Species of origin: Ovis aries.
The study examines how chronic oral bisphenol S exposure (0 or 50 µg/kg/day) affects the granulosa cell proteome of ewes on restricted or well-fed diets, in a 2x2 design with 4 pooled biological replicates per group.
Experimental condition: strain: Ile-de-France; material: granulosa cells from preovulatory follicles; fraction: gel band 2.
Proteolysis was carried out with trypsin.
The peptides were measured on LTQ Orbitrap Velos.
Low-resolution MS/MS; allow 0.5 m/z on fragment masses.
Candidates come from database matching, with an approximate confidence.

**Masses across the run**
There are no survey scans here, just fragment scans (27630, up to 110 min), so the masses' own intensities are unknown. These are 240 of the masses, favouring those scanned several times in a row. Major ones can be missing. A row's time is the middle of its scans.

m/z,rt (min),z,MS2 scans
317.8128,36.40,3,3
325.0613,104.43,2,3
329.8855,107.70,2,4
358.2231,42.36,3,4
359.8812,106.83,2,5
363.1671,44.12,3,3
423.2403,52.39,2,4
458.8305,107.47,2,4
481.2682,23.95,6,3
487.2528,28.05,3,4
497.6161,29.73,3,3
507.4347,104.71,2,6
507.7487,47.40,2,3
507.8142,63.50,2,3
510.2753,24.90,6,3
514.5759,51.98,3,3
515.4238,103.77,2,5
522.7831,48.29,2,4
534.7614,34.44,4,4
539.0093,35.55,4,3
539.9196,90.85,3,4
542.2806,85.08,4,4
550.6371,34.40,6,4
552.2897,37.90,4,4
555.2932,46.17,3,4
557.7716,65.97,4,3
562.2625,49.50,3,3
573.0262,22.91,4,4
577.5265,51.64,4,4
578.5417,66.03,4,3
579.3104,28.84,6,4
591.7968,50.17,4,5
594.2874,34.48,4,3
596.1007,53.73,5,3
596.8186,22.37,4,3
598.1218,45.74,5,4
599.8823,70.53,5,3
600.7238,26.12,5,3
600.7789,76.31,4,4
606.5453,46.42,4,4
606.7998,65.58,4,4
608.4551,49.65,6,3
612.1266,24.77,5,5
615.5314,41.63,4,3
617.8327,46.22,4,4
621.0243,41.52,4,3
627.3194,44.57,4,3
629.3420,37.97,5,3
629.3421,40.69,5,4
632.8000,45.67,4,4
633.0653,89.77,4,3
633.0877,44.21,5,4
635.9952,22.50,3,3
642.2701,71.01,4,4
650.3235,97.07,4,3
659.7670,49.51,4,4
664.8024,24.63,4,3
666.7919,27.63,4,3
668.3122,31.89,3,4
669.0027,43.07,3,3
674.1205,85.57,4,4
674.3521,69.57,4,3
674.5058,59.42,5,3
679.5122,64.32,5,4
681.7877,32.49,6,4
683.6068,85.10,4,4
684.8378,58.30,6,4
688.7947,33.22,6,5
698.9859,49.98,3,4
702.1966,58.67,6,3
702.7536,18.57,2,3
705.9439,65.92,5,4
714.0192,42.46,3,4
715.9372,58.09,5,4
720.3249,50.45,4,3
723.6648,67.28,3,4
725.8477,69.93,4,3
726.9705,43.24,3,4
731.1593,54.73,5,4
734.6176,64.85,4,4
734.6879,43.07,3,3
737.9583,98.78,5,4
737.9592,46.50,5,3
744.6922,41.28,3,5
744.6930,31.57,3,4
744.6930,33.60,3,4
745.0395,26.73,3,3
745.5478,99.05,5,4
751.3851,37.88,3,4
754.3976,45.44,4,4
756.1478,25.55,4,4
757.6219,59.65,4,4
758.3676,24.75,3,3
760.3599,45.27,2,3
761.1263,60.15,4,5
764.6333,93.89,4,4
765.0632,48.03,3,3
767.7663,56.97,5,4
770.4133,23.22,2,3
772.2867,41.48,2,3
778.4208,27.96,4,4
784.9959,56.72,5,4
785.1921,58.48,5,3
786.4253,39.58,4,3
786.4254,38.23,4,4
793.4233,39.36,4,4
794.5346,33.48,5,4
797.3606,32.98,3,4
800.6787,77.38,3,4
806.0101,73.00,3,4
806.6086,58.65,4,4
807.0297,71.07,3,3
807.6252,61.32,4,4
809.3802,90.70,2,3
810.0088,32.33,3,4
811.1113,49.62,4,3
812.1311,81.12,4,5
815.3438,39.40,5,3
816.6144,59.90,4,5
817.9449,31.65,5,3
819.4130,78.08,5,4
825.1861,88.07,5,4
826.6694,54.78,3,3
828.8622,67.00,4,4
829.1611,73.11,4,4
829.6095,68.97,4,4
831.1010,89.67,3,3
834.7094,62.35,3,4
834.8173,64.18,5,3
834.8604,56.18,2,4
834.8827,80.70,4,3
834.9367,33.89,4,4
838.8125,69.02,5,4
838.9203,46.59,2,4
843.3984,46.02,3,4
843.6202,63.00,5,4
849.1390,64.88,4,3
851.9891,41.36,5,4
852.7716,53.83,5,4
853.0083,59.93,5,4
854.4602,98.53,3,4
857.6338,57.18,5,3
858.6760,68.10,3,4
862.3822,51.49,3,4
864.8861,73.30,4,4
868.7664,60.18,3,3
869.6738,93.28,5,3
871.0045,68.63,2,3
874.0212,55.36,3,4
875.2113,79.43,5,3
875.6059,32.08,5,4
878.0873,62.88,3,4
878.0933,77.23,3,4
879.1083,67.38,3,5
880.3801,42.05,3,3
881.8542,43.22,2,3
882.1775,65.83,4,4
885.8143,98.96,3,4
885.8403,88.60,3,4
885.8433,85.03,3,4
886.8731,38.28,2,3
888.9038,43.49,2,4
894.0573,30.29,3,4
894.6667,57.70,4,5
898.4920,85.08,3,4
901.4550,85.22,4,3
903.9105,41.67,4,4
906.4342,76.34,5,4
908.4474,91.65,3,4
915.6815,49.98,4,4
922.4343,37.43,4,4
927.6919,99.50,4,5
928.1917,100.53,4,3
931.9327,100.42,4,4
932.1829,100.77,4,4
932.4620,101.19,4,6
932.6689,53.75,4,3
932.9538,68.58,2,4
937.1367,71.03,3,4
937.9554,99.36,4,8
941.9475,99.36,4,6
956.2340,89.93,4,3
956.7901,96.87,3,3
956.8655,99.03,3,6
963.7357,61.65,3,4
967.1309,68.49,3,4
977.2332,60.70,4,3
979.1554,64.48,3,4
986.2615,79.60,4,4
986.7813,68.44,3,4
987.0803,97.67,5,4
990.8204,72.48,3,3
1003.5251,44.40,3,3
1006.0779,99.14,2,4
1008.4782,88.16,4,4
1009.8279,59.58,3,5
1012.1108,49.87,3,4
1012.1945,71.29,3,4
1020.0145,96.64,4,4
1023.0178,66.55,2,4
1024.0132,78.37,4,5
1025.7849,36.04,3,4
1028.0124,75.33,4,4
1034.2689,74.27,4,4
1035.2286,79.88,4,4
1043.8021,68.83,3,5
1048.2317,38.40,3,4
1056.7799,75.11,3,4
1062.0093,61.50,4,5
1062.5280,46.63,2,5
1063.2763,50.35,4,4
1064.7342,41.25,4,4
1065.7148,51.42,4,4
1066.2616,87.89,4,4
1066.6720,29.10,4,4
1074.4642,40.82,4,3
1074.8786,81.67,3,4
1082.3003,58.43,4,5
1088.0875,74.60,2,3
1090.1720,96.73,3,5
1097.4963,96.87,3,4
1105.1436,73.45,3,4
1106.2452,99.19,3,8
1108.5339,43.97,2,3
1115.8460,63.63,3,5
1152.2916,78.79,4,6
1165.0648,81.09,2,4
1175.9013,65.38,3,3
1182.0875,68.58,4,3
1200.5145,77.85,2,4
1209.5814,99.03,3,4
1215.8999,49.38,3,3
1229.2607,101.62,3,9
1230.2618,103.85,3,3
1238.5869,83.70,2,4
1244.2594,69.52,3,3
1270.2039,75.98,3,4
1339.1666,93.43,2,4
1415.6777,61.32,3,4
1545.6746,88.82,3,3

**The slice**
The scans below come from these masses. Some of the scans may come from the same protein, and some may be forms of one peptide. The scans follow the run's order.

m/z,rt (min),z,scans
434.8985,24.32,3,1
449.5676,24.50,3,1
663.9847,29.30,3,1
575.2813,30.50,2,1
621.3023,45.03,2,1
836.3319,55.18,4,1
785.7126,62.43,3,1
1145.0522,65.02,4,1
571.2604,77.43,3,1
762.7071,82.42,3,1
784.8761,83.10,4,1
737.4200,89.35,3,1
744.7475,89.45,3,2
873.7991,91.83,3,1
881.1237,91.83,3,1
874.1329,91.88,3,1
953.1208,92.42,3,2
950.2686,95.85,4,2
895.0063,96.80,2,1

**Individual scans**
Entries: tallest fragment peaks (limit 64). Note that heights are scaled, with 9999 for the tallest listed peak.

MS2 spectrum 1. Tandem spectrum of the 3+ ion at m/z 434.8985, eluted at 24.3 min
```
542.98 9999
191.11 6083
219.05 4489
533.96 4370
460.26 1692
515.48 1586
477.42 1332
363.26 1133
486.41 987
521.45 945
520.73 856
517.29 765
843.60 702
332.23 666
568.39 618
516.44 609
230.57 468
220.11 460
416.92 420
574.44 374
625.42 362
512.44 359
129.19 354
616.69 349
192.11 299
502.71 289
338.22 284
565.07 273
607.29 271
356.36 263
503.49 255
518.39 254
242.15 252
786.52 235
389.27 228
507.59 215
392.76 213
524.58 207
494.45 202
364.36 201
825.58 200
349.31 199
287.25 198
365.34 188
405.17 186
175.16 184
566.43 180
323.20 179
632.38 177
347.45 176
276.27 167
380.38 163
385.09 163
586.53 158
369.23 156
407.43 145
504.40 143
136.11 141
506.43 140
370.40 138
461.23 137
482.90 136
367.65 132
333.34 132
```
What each peak is: y3 +STR = 363.26, y10^2+ = 486.41, y11^2+ +L = 542.98, b2 +AF = 219.05, b3 +L = 332.23, b6 +KGG = 574.44, b12^2+ = 565.07, y10-18^2+ = 477.42, y11-18^2+ = 533.96, a2 = 191.11, y4 or b4 = 460.26, y3 isotope = 364.36
Candidates:
1. AFLKGGPDGPSTR (0.99)
Source protein: Bifunctional epoxide hydrolase 2 (JEQ12_008915, A0A836A9X7)

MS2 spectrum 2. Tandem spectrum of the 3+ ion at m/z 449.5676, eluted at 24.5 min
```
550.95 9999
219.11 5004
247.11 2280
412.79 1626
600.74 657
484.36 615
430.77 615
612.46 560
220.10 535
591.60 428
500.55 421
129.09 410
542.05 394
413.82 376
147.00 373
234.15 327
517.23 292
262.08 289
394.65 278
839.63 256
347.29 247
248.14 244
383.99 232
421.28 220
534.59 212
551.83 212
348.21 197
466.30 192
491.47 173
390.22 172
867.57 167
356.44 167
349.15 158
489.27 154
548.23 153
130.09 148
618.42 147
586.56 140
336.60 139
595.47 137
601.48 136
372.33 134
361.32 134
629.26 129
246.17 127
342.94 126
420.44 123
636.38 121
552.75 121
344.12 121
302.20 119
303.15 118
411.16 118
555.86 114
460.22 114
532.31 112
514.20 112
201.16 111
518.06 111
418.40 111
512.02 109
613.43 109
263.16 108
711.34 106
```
What each peak is: y1 +K = 147.00, y2 +S = 234.15, y3 +L = 347.29, y4 +H = 484.36, y5 +Q = 612.46, y7 +QV = 839.63, y9^2+ +TC[Carbamidomethyl] = 550.95, b2 +FV = 247.11, y1-18 = 129.09, a2 = 219.11, y5 isotope = 613.43
Candidates:
1. FVTC[Carbamidomethyl]QVQHLSK (0.99)
Source protein: Ig-like domain-containing protein (JEQ12_008123, A0A835ZQF6)

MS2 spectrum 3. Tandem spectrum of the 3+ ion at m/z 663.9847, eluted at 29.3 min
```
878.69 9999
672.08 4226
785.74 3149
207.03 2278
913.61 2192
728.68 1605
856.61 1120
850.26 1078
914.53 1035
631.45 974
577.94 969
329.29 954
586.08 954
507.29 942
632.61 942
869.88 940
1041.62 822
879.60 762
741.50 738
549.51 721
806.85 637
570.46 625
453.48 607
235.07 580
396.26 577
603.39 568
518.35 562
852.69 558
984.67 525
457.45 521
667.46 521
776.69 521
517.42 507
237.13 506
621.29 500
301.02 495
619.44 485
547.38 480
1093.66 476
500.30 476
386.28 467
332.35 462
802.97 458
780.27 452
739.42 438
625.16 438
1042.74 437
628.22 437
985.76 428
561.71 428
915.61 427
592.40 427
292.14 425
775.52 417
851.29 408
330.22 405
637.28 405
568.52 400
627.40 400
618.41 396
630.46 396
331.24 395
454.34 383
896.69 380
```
What each peak is: y4 = 507.29, y11^2+ = 672.08, y12^2+ +I = 728.68, y13^2+ +N = 785.74, y14^2+ +E = 850.26, y15^2+ +G = 878.69, y15^3+ = 586.08, b2 +AY = 235.07, b3 +G = 292.14, a2 = 207.03, y15-17^2+ or y15-18^2+ = 869.88
Candidates:
1. AYGENIGYSEKDRFQGR (0.99)
Source protein: Sodium/potassium-transporting ATPase subunit beta-1 (ATP1B1, P05028)

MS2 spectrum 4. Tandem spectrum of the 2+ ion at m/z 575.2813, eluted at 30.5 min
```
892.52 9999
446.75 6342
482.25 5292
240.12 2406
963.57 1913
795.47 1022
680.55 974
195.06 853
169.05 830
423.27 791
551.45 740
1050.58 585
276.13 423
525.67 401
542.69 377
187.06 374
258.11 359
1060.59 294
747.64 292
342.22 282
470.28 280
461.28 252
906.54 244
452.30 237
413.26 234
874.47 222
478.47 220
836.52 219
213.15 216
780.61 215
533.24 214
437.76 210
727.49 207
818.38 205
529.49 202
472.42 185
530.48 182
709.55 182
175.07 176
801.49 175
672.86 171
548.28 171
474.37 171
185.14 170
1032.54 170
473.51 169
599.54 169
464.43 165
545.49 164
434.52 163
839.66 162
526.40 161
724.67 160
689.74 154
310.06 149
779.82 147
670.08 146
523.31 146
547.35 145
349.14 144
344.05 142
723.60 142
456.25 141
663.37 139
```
What each peak is: y2 +TR = 276.13, y3 +F = 423.27, y4 +Q = 551.45, y5 +E = 680.55, y6 +D = 795.47, y7 +P = 892.52, y7^2+ = 446.75, y8 +A = 963.57, y8^2+ = 482.25, y9 +S = 1050.58, b2 +VS = 187.06, b5 +APD = 470.28, b7 +EQ = 727.49, y4-18 = 533.24, b2-18 = 169.05, b3-18 = 240.12, b5-18 = 452.30
Candidates:
1. VSAPDEQFTR (0.99)
Source protein: Protein O-glucosyltransferase 2 (POGLUT2, A0AC11DV25)

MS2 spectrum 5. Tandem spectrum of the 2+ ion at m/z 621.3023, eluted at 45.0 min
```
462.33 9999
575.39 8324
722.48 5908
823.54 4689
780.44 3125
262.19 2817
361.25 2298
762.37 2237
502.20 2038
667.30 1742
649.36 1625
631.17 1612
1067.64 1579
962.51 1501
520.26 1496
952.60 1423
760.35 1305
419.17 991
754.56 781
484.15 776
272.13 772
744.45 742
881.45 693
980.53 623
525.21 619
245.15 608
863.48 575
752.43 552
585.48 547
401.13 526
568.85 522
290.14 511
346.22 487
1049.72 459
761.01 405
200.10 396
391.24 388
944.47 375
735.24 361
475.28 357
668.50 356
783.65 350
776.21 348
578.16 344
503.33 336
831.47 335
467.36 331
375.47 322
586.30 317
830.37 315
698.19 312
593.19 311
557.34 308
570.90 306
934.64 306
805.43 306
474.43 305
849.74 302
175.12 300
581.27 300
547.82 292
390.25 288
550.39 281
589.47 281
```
What each peak is: y3 +VSR = 361.25, y4 +T = 462.33, y5 +I = 575.39, y6 +F = 722.48, y7 +T = 823.54, y8 +E = 952.60, y9 +D = 1067.64, b3 +SSD = 290.14, b4 +E = 419.17, b5 +T = 520.26, b6 +F = 667.30, b7 +I = 780.44, b8 +T = 881.45, b9 +V = 980.53, y2-17 = 245.15, y5-18 = 557.34, y7-18 = 805.43, y8-18 = 934.64, b3-18 = 272.13, b4-18 = 401.13, b5-18 = 502.20, b6-18 = 649.36, b7-18 = 762.37, b8-18 = 863.48, b9-18 = 962.51, a4 = 391.24, a7 = 752.43, y2 or a3 = 262.19, b5-18 isotope = 503.33, b6 isotope = 668.50
Candidates:
1. SSDETFITVSR (0.99)
Source protein: Bifunctional epoxide hydrolase 2 (JEQ12_008915, A0A836A9X7)

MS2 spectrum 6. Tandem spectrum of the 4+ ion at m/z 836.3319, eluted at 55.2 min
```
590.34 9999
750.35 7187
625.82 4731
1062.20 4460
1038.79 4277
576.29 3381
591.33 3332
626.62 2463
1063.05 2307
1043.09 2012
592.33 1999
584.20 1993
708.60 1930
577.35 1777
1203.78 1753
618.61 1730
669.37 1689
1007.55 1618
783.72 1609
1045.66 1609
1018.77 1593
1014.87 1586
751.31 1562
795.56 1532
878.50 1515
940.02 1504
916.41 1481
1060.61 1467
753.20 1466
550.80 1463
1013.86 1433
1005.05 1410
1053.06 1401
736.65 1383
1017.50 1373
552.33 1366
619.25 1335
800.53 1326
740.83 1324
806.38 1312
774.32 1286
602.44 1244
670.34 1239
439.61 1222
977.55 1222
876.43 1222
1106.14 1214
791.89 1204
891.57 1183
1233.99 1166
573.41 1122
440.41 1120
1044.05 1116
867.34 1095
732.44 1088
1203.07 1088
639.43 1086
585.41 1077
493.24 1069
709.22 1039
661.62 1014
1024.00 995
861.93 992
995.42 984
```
What each peak is: nothing assigned
Candidates: unknown

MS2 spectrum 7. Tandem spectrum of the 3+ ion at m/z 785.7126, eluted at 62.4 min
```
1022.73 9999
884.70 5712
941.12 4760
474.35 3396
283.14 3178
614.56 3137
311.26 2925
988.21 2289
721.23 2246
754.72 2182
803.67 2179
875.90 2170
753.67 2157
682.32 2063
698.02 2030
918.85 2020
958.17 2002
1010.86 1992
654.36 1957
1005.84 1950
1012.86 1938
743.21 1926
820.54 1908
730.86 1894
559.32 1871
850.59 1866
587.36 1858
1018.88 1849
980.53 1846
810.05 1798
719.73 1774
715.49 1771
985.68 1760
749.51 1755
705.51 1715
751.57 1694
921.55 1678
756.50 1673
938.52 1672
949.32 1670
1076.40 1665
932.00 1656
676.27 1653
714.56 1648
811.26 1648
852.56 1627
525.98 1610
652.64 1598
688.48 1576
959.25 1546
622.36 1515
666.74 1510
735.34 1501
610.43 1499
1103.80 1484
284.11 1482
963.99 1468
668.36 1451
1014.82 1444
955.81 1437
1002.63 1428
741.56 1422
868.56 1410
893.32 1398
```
What each peak is: y7 = 705.51, y8 +F = 852.56, y9 +K = 980.53, y14^2+ = 735.34, y16^2+ +AV = 820.54, y17^2+ +Q = 884.70, y18^2+ +I = 941.12, y19^2+ +Y = 1022.73, b2 +YF = 311.26, b3 +Y = 474.35, b4 +I = 587.36, b5 +Q = 715.49, b11-18^2+ = 614.56, a2 = 283.14
Candidates:
1. YFYIQAVDTSGEKFTSSPGEK as its M+1 isotope (0.90)
Source protein: Protein O-glucosyltransferase 2 (POGLUT2, A0AC11DV25)

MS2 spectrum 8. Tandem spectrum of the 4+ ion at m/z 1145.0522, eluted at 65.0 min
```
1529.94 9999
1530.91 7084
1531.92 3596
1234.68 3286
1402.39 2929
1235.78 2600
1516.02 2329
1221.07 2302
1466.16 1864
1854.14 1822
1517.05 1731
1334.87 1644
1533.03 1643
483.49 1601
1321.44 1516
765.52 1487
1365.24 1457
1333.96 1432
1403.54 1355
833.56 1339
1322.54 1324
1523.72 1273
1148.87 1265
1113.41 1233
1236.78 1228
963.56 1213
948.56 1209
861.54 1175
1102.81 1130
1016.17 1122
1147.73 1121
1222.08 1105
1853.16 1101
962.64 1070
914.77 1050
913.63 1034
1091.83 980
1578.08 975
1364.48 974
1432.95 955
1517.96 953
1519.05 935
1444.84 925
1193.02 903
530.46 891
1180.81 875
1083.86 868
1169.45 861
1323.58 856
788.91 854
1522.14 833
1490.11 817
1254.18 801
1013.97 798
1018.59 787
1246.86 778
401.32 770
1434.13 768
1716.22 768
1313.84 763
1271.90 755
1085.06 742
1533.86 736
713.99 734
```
What each peak is: nothing assigned
Candidates: no reliable match

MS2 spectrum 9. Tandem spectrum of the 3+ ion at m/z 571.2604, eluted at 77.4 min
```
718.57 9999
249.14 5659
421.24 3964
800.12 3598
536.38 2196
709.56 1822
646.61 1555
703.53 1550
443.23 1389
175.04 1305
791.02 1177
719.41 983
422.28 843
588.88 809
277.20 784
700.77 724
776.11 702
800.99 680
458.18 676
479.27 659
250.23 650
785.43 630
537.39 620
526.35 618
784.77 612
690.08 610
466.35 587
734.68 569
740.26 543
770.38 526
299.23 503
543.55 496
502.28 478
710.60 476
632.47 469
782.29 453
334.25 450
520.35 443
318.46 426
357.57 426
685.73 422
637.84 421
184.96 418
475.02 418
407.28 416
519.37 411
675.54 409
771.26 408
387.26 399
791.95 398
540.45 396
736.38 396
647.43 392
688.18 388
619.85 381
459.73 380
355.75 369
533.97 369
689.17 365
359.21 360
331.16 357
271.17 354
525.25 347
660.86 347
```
What each peak is: y1 +R = 175.04, y3 +FV = 421.24, y4 +D = 536.38, y5 +E[Cation:Ca] = 703.53, y13^2+ = 718.57, y14^2+ +Y = 800.12, b2 +LY = 277.20, b3 +G = 334.25, b12^2+ = 646.61, y13-18^2+ = 709.56, y14-18^2+ = 791.02, a2 = 249.14, b11^2+ or y10-18^2+ = 588.88, y3 isotope = 422.28, y4 isotope = 537.39
Candidates:
1. LYGPSSVSFAEDFVR and a calcium ion in place of two protons (+37.947 Da), position not fixed by the fragments (0.90)
Source protein: Serpin H1 (JEQ12_006379, A0A836CUZ5)

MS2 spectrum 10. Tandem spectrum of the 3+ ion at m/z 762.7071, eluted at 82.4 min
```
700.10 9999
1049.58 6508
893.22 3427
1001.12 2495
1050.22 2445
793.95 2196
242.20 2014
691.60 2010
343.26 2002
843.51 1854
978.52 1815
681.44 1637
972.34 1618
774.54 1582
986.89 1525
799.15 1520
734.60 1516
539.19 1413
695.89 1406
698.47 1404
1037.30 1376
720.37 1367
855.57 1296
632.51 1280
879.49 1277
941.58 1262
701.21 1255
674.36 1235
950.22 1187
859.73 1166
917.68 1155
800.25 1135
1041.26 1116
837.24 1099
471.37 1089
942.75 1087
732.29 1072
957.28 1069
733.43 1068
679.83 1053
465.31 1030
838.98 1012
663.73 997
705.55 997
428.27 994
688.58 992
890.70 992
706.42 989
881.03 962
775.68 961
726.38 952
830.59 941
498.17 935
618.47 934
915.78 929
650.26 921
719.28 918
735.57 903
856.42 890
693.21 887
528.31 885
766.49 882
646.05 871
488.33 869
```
What each peak is: y3 +PAR = 343.26, y4 +Q = 471.37, y6 +NL = 698.47, y8 +E[Cation:Na]T = 950.22, y11^2+ +DNF = 663.73, y12^2+ +L = 720.37, y13^2+ +F = 793.95, y14^2+ +V = 843.51, y15^2+ +V = 893.22, y17^2+ +SE = 1001.12, y18^2+ +P = 1049.58, b7 = 700.10, b17^2+ = 972.34, b7 isotope = 701.21
Candidates:
1. TSPSEVVFLDNFETNLQPAR with a sodium ion in place of a proton (+21.982 Da); the site is not settled (0.90)
Source protein: Bifunctional epoxide hydrolase 2 (JEQ12_008915, A0A836A9X7)

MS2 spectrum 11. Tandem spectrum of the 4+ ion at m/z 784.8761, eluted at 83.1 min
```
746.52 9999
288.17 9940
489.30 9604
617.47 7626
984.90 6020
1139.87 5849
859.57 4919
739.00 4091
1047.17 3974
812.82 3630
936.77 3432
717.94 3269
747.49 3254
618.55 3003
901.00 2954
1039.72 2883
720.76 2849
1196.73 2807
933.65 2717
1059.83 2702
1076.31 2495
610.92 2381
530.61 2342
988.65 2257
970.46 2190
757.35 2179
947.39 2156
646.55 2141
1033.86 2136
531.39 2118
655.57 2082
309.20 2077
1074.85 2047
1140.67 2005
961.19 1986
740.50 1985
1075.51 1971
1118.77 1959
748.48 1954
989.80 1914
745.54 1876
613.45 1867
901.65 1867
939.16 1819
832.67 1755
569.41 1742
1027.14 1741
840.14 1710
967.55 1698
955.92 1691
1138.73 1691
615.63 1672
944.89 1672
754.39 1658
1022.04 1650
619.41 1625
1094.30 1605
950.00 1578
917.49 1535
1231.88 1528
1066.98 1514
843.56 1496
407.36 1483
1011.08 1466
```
What each peak is: y4 = 489.30, y5 +K = 617.47, y6 +E = 746.52, y7 +L = 859.57, y8 +E = 988.65, y9^2+ +A = 530.61, y18^2+ = 1059.83, y25^3+ = 984.90, b13^2+ = 812.82, b18^2+ = 1039.72, b20^2+ +AE = 1139.87, y5 isotope = 618.55, y6 isotope = 747.49
Candidates:
1. ANPAFNYQLYFQEPGVAEAELEKNLSR plus a potassium ion in place of a proton (+37.956 Da), site not determined (0.40)
2. other (0.60)
Source protein: Bifunctional epoxide hydrolase 2 (JEQ12_008915, A0A836A9X7), if the peptide is right

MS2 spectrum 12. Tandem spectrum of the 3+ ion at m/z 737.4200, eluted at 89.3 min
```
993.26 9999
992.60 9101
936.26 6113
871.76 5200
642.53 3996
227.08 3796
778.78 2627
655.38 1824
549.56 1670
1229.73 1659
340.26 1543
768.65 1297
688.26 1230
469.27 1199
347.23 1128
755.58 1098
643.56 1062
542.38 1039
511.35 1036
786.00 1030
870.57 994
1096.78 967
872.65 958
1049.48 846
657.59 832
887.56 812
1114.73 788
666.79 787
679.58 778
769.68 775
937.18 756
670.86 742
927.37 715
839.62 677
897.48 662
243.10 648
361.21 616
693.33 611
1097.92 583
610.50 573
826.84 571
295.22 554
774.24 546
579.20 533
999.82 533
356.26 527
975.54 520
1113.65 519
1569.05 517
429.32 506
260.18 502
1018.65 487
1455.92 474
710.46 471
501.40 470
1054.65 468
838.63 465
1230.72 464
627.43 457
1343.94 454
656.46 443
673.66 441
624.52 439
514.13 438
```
What each peak is: y2 +KL = 260.18, y3 +S = 347.23, y6 +PVV = 642.53, y7 +L = 755.58, y8 +D = 870.57, y10^2+ +AR = 549.56, y12^2+ +TD = 657.59, y14^2+ +LE = 778.78, y15^2+ +W = 871.76, y16^2+ +E = 936.26, y17^2+ +I = 992.60, y18^2+ +L = 1049.48, b2 +IL = 227.08, b3 +I = 340.26, b4 +E = 469.27, b5 +W = 655.38, b7 +LE = 897.48, b9 +TD = 1113.65, b11^2+ +AR = 670.86, y2-17 = 243.10, y4-17 = 429.32, a5 = 627.43, y6 isotope = 643.56, b5 isotope = 656.46
Candidates:
1. ILIEWLETDARDLPVVSKL (0.99)
Source protein: Bifunctional epoxide hydrolase 2 (JEQ12_008915, A0A836A9X7)

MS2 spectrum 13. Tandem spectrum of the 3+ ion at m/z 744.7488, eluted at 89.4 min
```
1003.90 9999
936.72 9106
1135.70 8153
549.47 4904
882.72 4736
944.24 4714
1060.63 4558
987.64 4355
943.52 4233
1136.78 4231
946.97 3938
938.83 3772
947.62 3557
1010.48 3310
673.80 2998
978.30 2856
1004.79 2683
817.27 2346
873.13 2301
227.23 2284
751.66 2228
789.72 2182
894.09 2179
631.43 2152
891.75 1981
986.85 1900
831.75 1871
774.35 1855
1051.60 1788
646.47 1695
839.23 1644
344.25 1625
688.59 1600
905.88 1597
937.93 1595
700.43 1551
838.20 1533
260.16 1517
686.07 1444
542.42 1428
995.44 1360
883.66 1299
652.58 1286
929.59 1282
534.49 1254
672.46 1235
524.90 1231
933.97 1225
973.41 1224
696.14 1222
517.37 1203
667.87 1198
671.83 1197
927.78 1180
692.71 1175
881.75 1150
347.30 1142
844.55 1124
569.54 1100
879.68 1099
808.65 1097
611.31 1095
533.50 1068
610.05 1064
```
Compared with scan 12, this peptide measures about 21.99 Da heavier. Shared peaks include scan 12's b2, y2 and y3. Shifted by that mass, divided by the ion's charge: scan 12's y14^2+ to 789.72, y15^2+ to 882.72, y16^2+ to 946.97, y17^2+ to 1003.90.
What each peak is: y2 +KL = 260.16, y3 +S = 347.30, y9^2+ = 524.90, y14^2+ = 789.72, y15^2+ +W = 882.72, y16^2+ +E = 946.97, y17^2+ +I = 1003.90, b2 +IL = 227.23, b14^2+ = 844.55, b15^2+ +V = 894.09, b16^2+ +V = 943.52
Candidates:
1. ILIEWLETDARDLPVVSKL + a sodium ion in place of a proton (+21.982 Da) (site open) (0.90)
Source protein: Bifunctional epoxide hydrolase 2 (JEQ12_008915, A0A836A9X7)

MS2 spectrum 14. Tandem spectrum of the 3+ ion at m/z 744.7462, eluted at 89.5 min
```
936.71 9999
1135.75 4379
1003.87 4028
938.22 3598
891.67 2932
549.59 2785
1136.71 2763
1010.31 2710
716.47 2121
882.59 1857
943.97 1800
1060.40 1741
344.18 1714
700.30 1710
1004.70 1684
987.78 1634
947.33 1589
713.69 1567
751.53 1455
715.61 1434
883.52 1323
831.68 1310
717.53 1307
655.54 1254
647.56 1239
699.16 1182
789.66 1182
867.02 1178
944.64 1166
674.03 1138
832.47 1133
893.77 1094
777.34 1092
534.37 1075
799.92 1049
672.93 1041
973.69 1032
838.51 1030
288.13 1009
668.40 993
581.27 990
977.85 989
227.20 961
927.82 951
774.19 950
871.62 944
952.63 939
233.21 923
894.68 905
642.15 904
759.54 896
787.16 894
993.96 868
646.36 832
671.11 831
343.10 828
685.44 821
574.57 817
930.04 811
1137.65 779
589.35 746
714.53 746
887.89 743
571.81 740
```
The same precursor as scan 13 and at about the same time. A modification may sit on another residue here, which would move the fragments between the two sites. Recurring here: scan 13's b2, y14^2+, y15^2+, y16^2+ and y17^2+.
What each peak is: y9^3+ = 343.10, y10^2+ +A = 549.59, y12^2+ +TD[Cation:Na] = 668.40, y14^2+ +LE = 789.66, y15^2+ +W = 882.59, y16^2+ +E = 947.33, y17^2+ +I = 1003.87, y18^2+ +L = 1060.40, b2 +IL = 227.20, b5 +IEW = 655.54, b9 = 1135.75, y16-18^2+ = 938.22, b9 isotope = 1136.71
Candidates:
1. ILIEWLETDARDLPVVSKL plus a sodium ion in place of a proton (+21.982 Da), site not determined (0.90)
Source protein: Bifunctional epoxide hydrolase 2 (JEQ12_008915, A0A836A9X7)

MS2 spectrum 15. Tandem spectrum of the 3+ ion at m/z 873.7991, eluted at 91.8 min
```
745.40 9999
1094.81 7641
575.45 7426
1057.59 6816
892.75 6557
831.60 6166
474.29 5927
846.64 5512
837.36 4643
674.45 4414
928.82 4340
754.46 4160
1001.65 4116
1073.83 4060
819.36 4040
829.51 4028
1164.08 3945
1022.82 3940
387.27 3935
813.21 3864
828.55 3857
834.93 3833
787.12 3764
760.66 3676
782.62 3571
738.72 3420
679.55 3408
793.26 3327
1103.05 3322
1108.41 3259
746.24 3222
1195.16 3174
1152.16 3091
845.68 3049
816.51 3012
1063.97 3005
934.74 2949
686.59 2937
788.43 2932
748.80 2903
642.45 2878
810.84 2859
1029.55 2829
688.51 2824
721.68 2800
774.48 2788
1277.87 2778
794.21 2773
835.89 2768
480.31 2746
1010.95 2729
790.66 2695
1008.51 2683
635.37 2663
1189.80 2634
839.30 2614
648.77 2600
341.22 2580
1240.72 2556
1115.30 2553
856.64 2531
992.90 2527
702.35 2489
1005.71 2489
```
What each peak is: y3 +VLR = 387.27, y4 +S = 474.29, y5 +T = 575.45, y6 +V = 674.45, y7 +A = 745.40, y8 +F = 892.75, y10 +TT = 1094.81, y16^2+ = 846.64, b7 = 831.60, b9 +PE = 1057.59, b20^2+ = 1073.83, a9 = 1029.55, y7 isotope = 746.24
Candidates:
1. YLTWGPLPEPGQSVTTFAVTSVLR (0.90)
Source protein: Ig-like domain-containing protein (JEQ12_008123, A0A835ZQF6)

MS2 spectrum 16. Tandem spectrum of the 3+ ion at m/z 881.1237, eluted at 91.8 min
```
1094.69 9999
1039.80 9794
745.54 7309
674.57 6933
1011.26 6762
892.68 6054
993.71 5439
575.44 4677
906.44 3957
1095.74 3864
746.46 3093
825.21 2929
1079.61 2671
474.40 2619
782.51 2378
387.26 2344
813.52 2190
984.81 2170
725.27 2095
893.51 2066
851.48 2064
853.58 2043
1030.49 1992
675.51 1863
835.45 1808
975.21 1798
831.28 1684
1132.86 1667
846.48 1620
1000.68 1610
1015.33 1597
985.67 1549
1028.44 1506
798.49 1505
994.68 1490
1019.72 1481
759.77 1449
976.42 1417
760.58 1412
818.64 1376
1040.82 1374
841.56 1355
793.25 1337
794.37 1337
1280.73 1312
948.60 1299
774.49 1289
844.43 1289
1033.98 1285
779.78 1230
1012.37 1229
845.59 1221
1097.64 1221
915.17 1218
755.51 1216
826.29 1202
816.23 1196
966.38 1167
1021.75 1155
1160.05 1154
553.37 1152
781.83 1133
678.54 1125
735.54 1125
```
Against scan 15, the neutral mass is about 21.97 Da heavier. The peaks in common include that scan's y3, y4, y5, y6, y7, y8 and y10. Shifted by that mass: scan 15's b9 to 1079.61.
What each peak is: y3 +VLR = 387.26, y4 +S = 474.40, y5 +T = 575.44, y6 +V = 674.57, y7 +A = 745.54, y8 +F = 892.68, y9 +T = 993.71, y10 +T = 1094.69, y12 +SV = 1280.73, y17^2+ = 906.44, y19^2+ +PL = 1011.26, y20^2+ +G = 1039.80, y21^2+ +W = 1132.86, b9 = 1079.61, b14^2+ = 774.49, b15^2+ +T = 825.21, b18^2+ +TFA = 984.81, b7-18 = 813.52, y6 isotope = 675.51, y7 isotope = 746.46, y8 isotope = 893.51, y9 isotope = 994.68, y10 isotope = 1095.74
Candidates:
1. YLTWGPLPEPGQSVTTFAVTSVLR and a sodium ion in place of a proton (+21.982 Da), position not fixed by the fragments (0.90)
Source protein: Ig-like domain-containing protein (JEQ12_008123, A0A835ZQF6)

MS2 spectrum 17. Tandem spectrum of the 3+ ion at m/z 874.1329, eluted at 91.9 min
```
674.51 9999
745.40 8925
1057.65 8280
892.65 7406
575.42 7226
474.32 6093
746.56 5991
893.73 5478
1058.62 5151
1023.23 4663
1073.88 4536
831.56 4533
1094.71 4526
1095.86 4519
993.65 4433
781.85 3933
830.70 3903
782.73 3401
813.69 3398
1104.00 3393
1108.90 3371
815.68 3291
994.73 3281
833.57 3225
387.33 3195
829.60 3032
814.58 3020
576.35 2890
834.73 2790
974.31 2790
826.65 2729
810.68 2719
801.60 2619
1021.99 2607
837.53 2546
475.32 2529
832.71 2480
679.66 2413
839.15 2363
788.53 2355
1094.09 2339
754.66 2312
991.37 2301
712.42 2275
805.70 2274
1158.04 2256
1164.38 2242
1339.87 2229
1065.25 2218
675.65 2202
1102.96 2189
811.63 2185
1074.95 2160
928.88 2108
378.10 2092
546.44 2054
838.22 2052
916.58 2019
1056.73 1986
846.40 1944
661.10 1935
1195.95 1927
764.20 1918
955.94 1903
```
What each peak is: y3 +VLR = 387.33, y4 +S = 474.32, y5 +T = 575.42, y6 +V = 674.51, y7 +A = 745.40, y8 +F = 892.65, y9 +T = 993.65, y10 +T = 1094.71, y15^2+ = 781.85, y16^2+ +E = 846.40, b7 = 831.56, b9 +PE = 1057.65, b12 +PGQ = 1339.87, b19^2+ = 1023.23, b20^2+ +T = 1073.88, y16-18^2+ = 837.53, b4-18 = 546.44, b14-18^2+ = 754.66, y4 isotope = 475.32, y5 isotope = 576.35, y6 isotope = 675.65, b7 isotope = 832.71, y9 isotope = 994.73, b9 isotope = 1058.62
Candidates:
1. YLTWGPLPEPGQSVTTFAVTSVLR as its M+1 isotope (0.90)
Source protein: Ig-like domain-containing protein (JEQ12_008123, A0A835ZQF6)

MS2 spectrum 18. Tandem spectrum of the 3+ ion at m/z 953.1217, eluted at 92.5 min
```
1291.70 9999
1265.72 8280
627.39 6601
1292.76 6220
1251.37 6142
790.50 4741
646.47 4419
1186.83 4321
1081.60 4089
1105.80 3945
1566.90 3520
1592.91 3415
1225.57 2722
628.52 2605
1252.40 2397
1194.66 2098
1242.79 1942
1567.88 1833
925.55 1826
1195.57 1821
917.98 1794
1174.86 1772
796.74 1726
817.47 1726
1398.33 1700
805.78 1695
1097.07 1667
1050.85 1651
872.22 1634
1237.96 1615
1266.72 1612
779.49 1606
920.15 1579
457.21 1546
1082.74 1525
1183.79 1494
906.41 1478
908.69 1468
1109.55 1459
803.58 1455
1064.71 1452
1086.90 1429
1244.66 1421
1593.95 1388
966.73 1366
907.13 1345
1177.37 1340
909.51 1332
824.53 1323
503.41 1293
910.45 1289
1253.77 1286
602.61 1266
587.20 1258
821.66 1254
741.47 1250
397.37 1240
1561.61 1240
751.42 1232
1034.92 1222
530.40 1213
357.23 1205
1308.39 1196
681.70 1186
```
What each peak is: nothing assigned
Candidates: none found

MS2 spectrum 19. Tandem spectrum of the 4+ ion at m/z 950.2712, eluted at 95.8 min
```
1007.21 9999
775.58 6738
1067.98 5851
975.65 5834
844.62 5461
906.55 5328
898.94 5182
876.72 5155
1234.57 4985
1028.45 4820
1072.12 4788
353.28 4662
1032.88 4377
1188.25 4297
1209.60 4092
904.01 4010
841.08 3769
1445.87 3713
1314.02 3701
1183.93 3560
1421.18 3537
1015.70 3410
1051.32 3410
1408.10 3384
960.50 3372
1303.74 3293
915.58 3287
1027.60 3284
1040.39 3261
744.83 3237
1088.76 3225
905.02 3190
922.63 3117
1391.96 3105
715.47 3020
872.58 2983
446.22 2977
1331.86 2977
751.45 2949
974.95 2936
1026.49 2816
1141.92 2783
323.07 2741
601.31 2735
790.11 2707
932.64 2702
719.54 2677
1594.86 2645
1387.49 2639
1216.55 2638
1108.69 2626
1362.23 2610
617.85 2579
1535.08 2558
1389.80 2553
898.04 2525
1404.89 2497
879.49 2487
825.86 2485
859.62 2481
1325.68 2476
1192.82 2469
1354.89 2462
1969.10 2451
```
What each peak is: y6 = 775.58, y7 +T = 876.72, y8 +V = 975.65, y9 +L = 1088.76, y11 +NE = 1331.86, y15^2+ = 879.49, b22^2+ = 1234.57, y7-17 = 859.62
Candidates:
1. DLVNTFRPQVHLLPPPSEELALNELVTLTC[Propionamide]LVR (0.35)
2. other (0.65)
Source protein: Ig-like domain-containing protein (JEQ12_008123, A0A835ZQF6), if the peptide is right

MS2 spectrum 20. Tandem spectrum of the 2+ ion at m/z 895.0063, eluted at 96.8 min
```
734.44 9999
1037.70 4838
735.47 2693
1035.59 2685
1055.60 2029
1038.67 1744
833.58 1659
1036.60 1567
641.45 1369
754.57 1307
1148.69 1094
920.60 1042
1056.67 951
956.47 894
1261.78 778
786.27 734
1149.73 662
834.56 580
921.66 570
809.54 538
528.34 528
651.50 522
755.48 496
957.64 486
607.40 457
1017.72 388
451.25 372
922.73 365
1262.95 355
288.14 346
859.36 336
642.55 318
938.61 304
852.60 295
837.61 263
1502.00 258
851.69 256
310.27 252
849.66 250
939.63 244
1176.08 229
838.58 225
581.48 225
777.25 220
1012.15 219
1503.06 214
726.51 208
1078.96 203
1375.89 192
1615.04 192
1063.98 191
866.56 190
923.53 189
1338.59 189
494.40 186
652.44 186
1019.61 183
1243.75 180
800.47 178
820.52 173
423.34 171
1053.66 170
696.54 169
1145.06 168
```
What each peak is: y3 +YLR = 451.25, y5 +PW = 734.44, y6 +V = 833.58, y7 +S = 920.60, y8 +D = 1035.59, y9 +L = 1148.69, y10 +L = 1261.78, b5 = 528.34, b6 +L = 641.45, b7 +L = 754.57, b9 +DS = 956.47, b10 +V = 1055.60, b13 +PWY = 1502.00, b14 +L = 1615.04, y8-18 = 1017.72, y10-18 = 1243.75, b8-18 = 851.69, b8-17 = 852.60, b9-18 = 938.61, b10-18 = 1037.70, a7 = 726.51, b6 isotope = 642.55, y5 isotope = 735.47, b7 isotope = 755.48, y6 isotope = 834.56, y7 isotope = 921.66, b9 isotope = 957.64, y8 isotope = 1036.60, b10-18 isotope = 1038.67, b10 isotope = 1056.67, y9 isotope = 1149.73, y10 isotope = 1262.95, b13 isotope = 1503.06
Candidates:
1. AFPVLLLDSVPWYLR (0.99)
Source protein: Phosphatidylinositol glycan anchor biosynthesis class T (PIGT, A0AC11BQ11)

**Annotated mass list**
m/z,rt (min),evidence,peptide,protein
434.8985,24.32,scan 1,AFLKGGPDGPSTR,Bifunctional epoxide hydrolase 2 (A0A836A9X7)
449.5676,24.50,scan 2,FVTC[Carbamidomethyl]QVQHLSK,Ig-like domain-containing protein (A0A835ZQF6)
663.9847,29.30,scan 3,AYGENIGYSEKDRFQGR,ATP1B1
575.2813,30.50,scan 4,VSAPDEQFTR,POGLUT2
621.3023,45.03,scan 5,SSDETFITVSR,Bifunctional epoxide hydrolase 2 (A0A836A9X7)
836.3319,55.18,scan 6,unknown,-
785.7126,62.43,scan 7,YFYIQAVDTSGEKFTSSPGEK as its M+1 isotope,POGLUT2
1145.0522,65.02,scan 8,unknown,-
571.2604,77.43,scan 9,LYGPSSVSFAEDFVR + a calcium ion in place of two protons (+37.947 Da) (site open),Serpin H1 (A0A836CUZ5)
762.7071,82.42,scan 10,"TSPSEVVFLDNFETNLQPAR plus a sodium ion in place of a proton (+21.982 Da), site not determined",Bifunctional epoxide hydrolase 2 (A0A836A9X7)
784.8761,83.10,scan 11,"ANPAFNYQLYFQEPGVAEAELEKNLSR plus a potassium ion in place of a proton (+37.956 Da), site not determined (only a guess)","Bifunctional epoxide hydrolase 2 (A0A836A9X7), if the peptide is right"
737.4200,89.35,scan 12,ILIEWLETDARDLPVVSKL,Bifunctional epoxide hydrolase 2 (A0A836A9X7)
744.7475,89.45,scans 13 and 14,"ILIEWLETDARDLPVVSKL, carrying a sodium ion in place of a proton (+21.982 Da) at an undetermined site",Bifunctional epoxide hydrolase 2 (A0A836A9X7)
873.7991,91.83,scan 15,YLTWGPLPEPGQSVTTFAVTSVLR,Ig-like domain-containing protein (A0A835ZQF6)
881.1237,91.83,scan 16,"YLTWGPLPEPGQSVTTFAVTSVLR, carrying a sodium ion in place of a proton (+21.982 Da) at an undetermined site",Ig-like domain-containing protein (A0A835ZQF6)
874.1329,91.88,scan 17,YLTWGPLPEPGQSVTTFAVTSVLR as its M+1 isotope,Ig-like domain-containing protein (A0A835ZQF6)
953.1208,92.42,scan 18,unknown,-
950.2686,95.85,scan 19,DLVNTFRPQVHLLPPPSEELALNELVTLTC[Propionamide]LVR (only a guess),"Ig-like domain-containing protein (A0A835ZQF6), if the peptide is right"
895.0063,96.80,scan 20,AFPVLLLDSVPWYLR,PIGT

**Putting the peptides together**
- Scans 1, 5, 10, 12, 13 and 14: 4 peptides of Bifunctional epoxide hydrolase 2 (JEQ12_008915, A0A836A9X7). These scans cover residues 40-52, 175-194, 411-421 and 537-555 of its 555 residues. Scan 11 may belong here too.
- Scans 2, 15, 16 and 17: 2 peptides of Ig-like domain-containing protein (JEQ12_008123, A0A835ZQF6). These scans cover residues 813-823 and 998-1021 of its 1075 residues. Scan 19 may belong here too.
- Scans 4 and 7: 2 peptides of Protein O-glucosyltransferase 2 (POGLUT2, A0AC11DV25). These scans cover residues 49-69 and 75-84 of its 568 residues.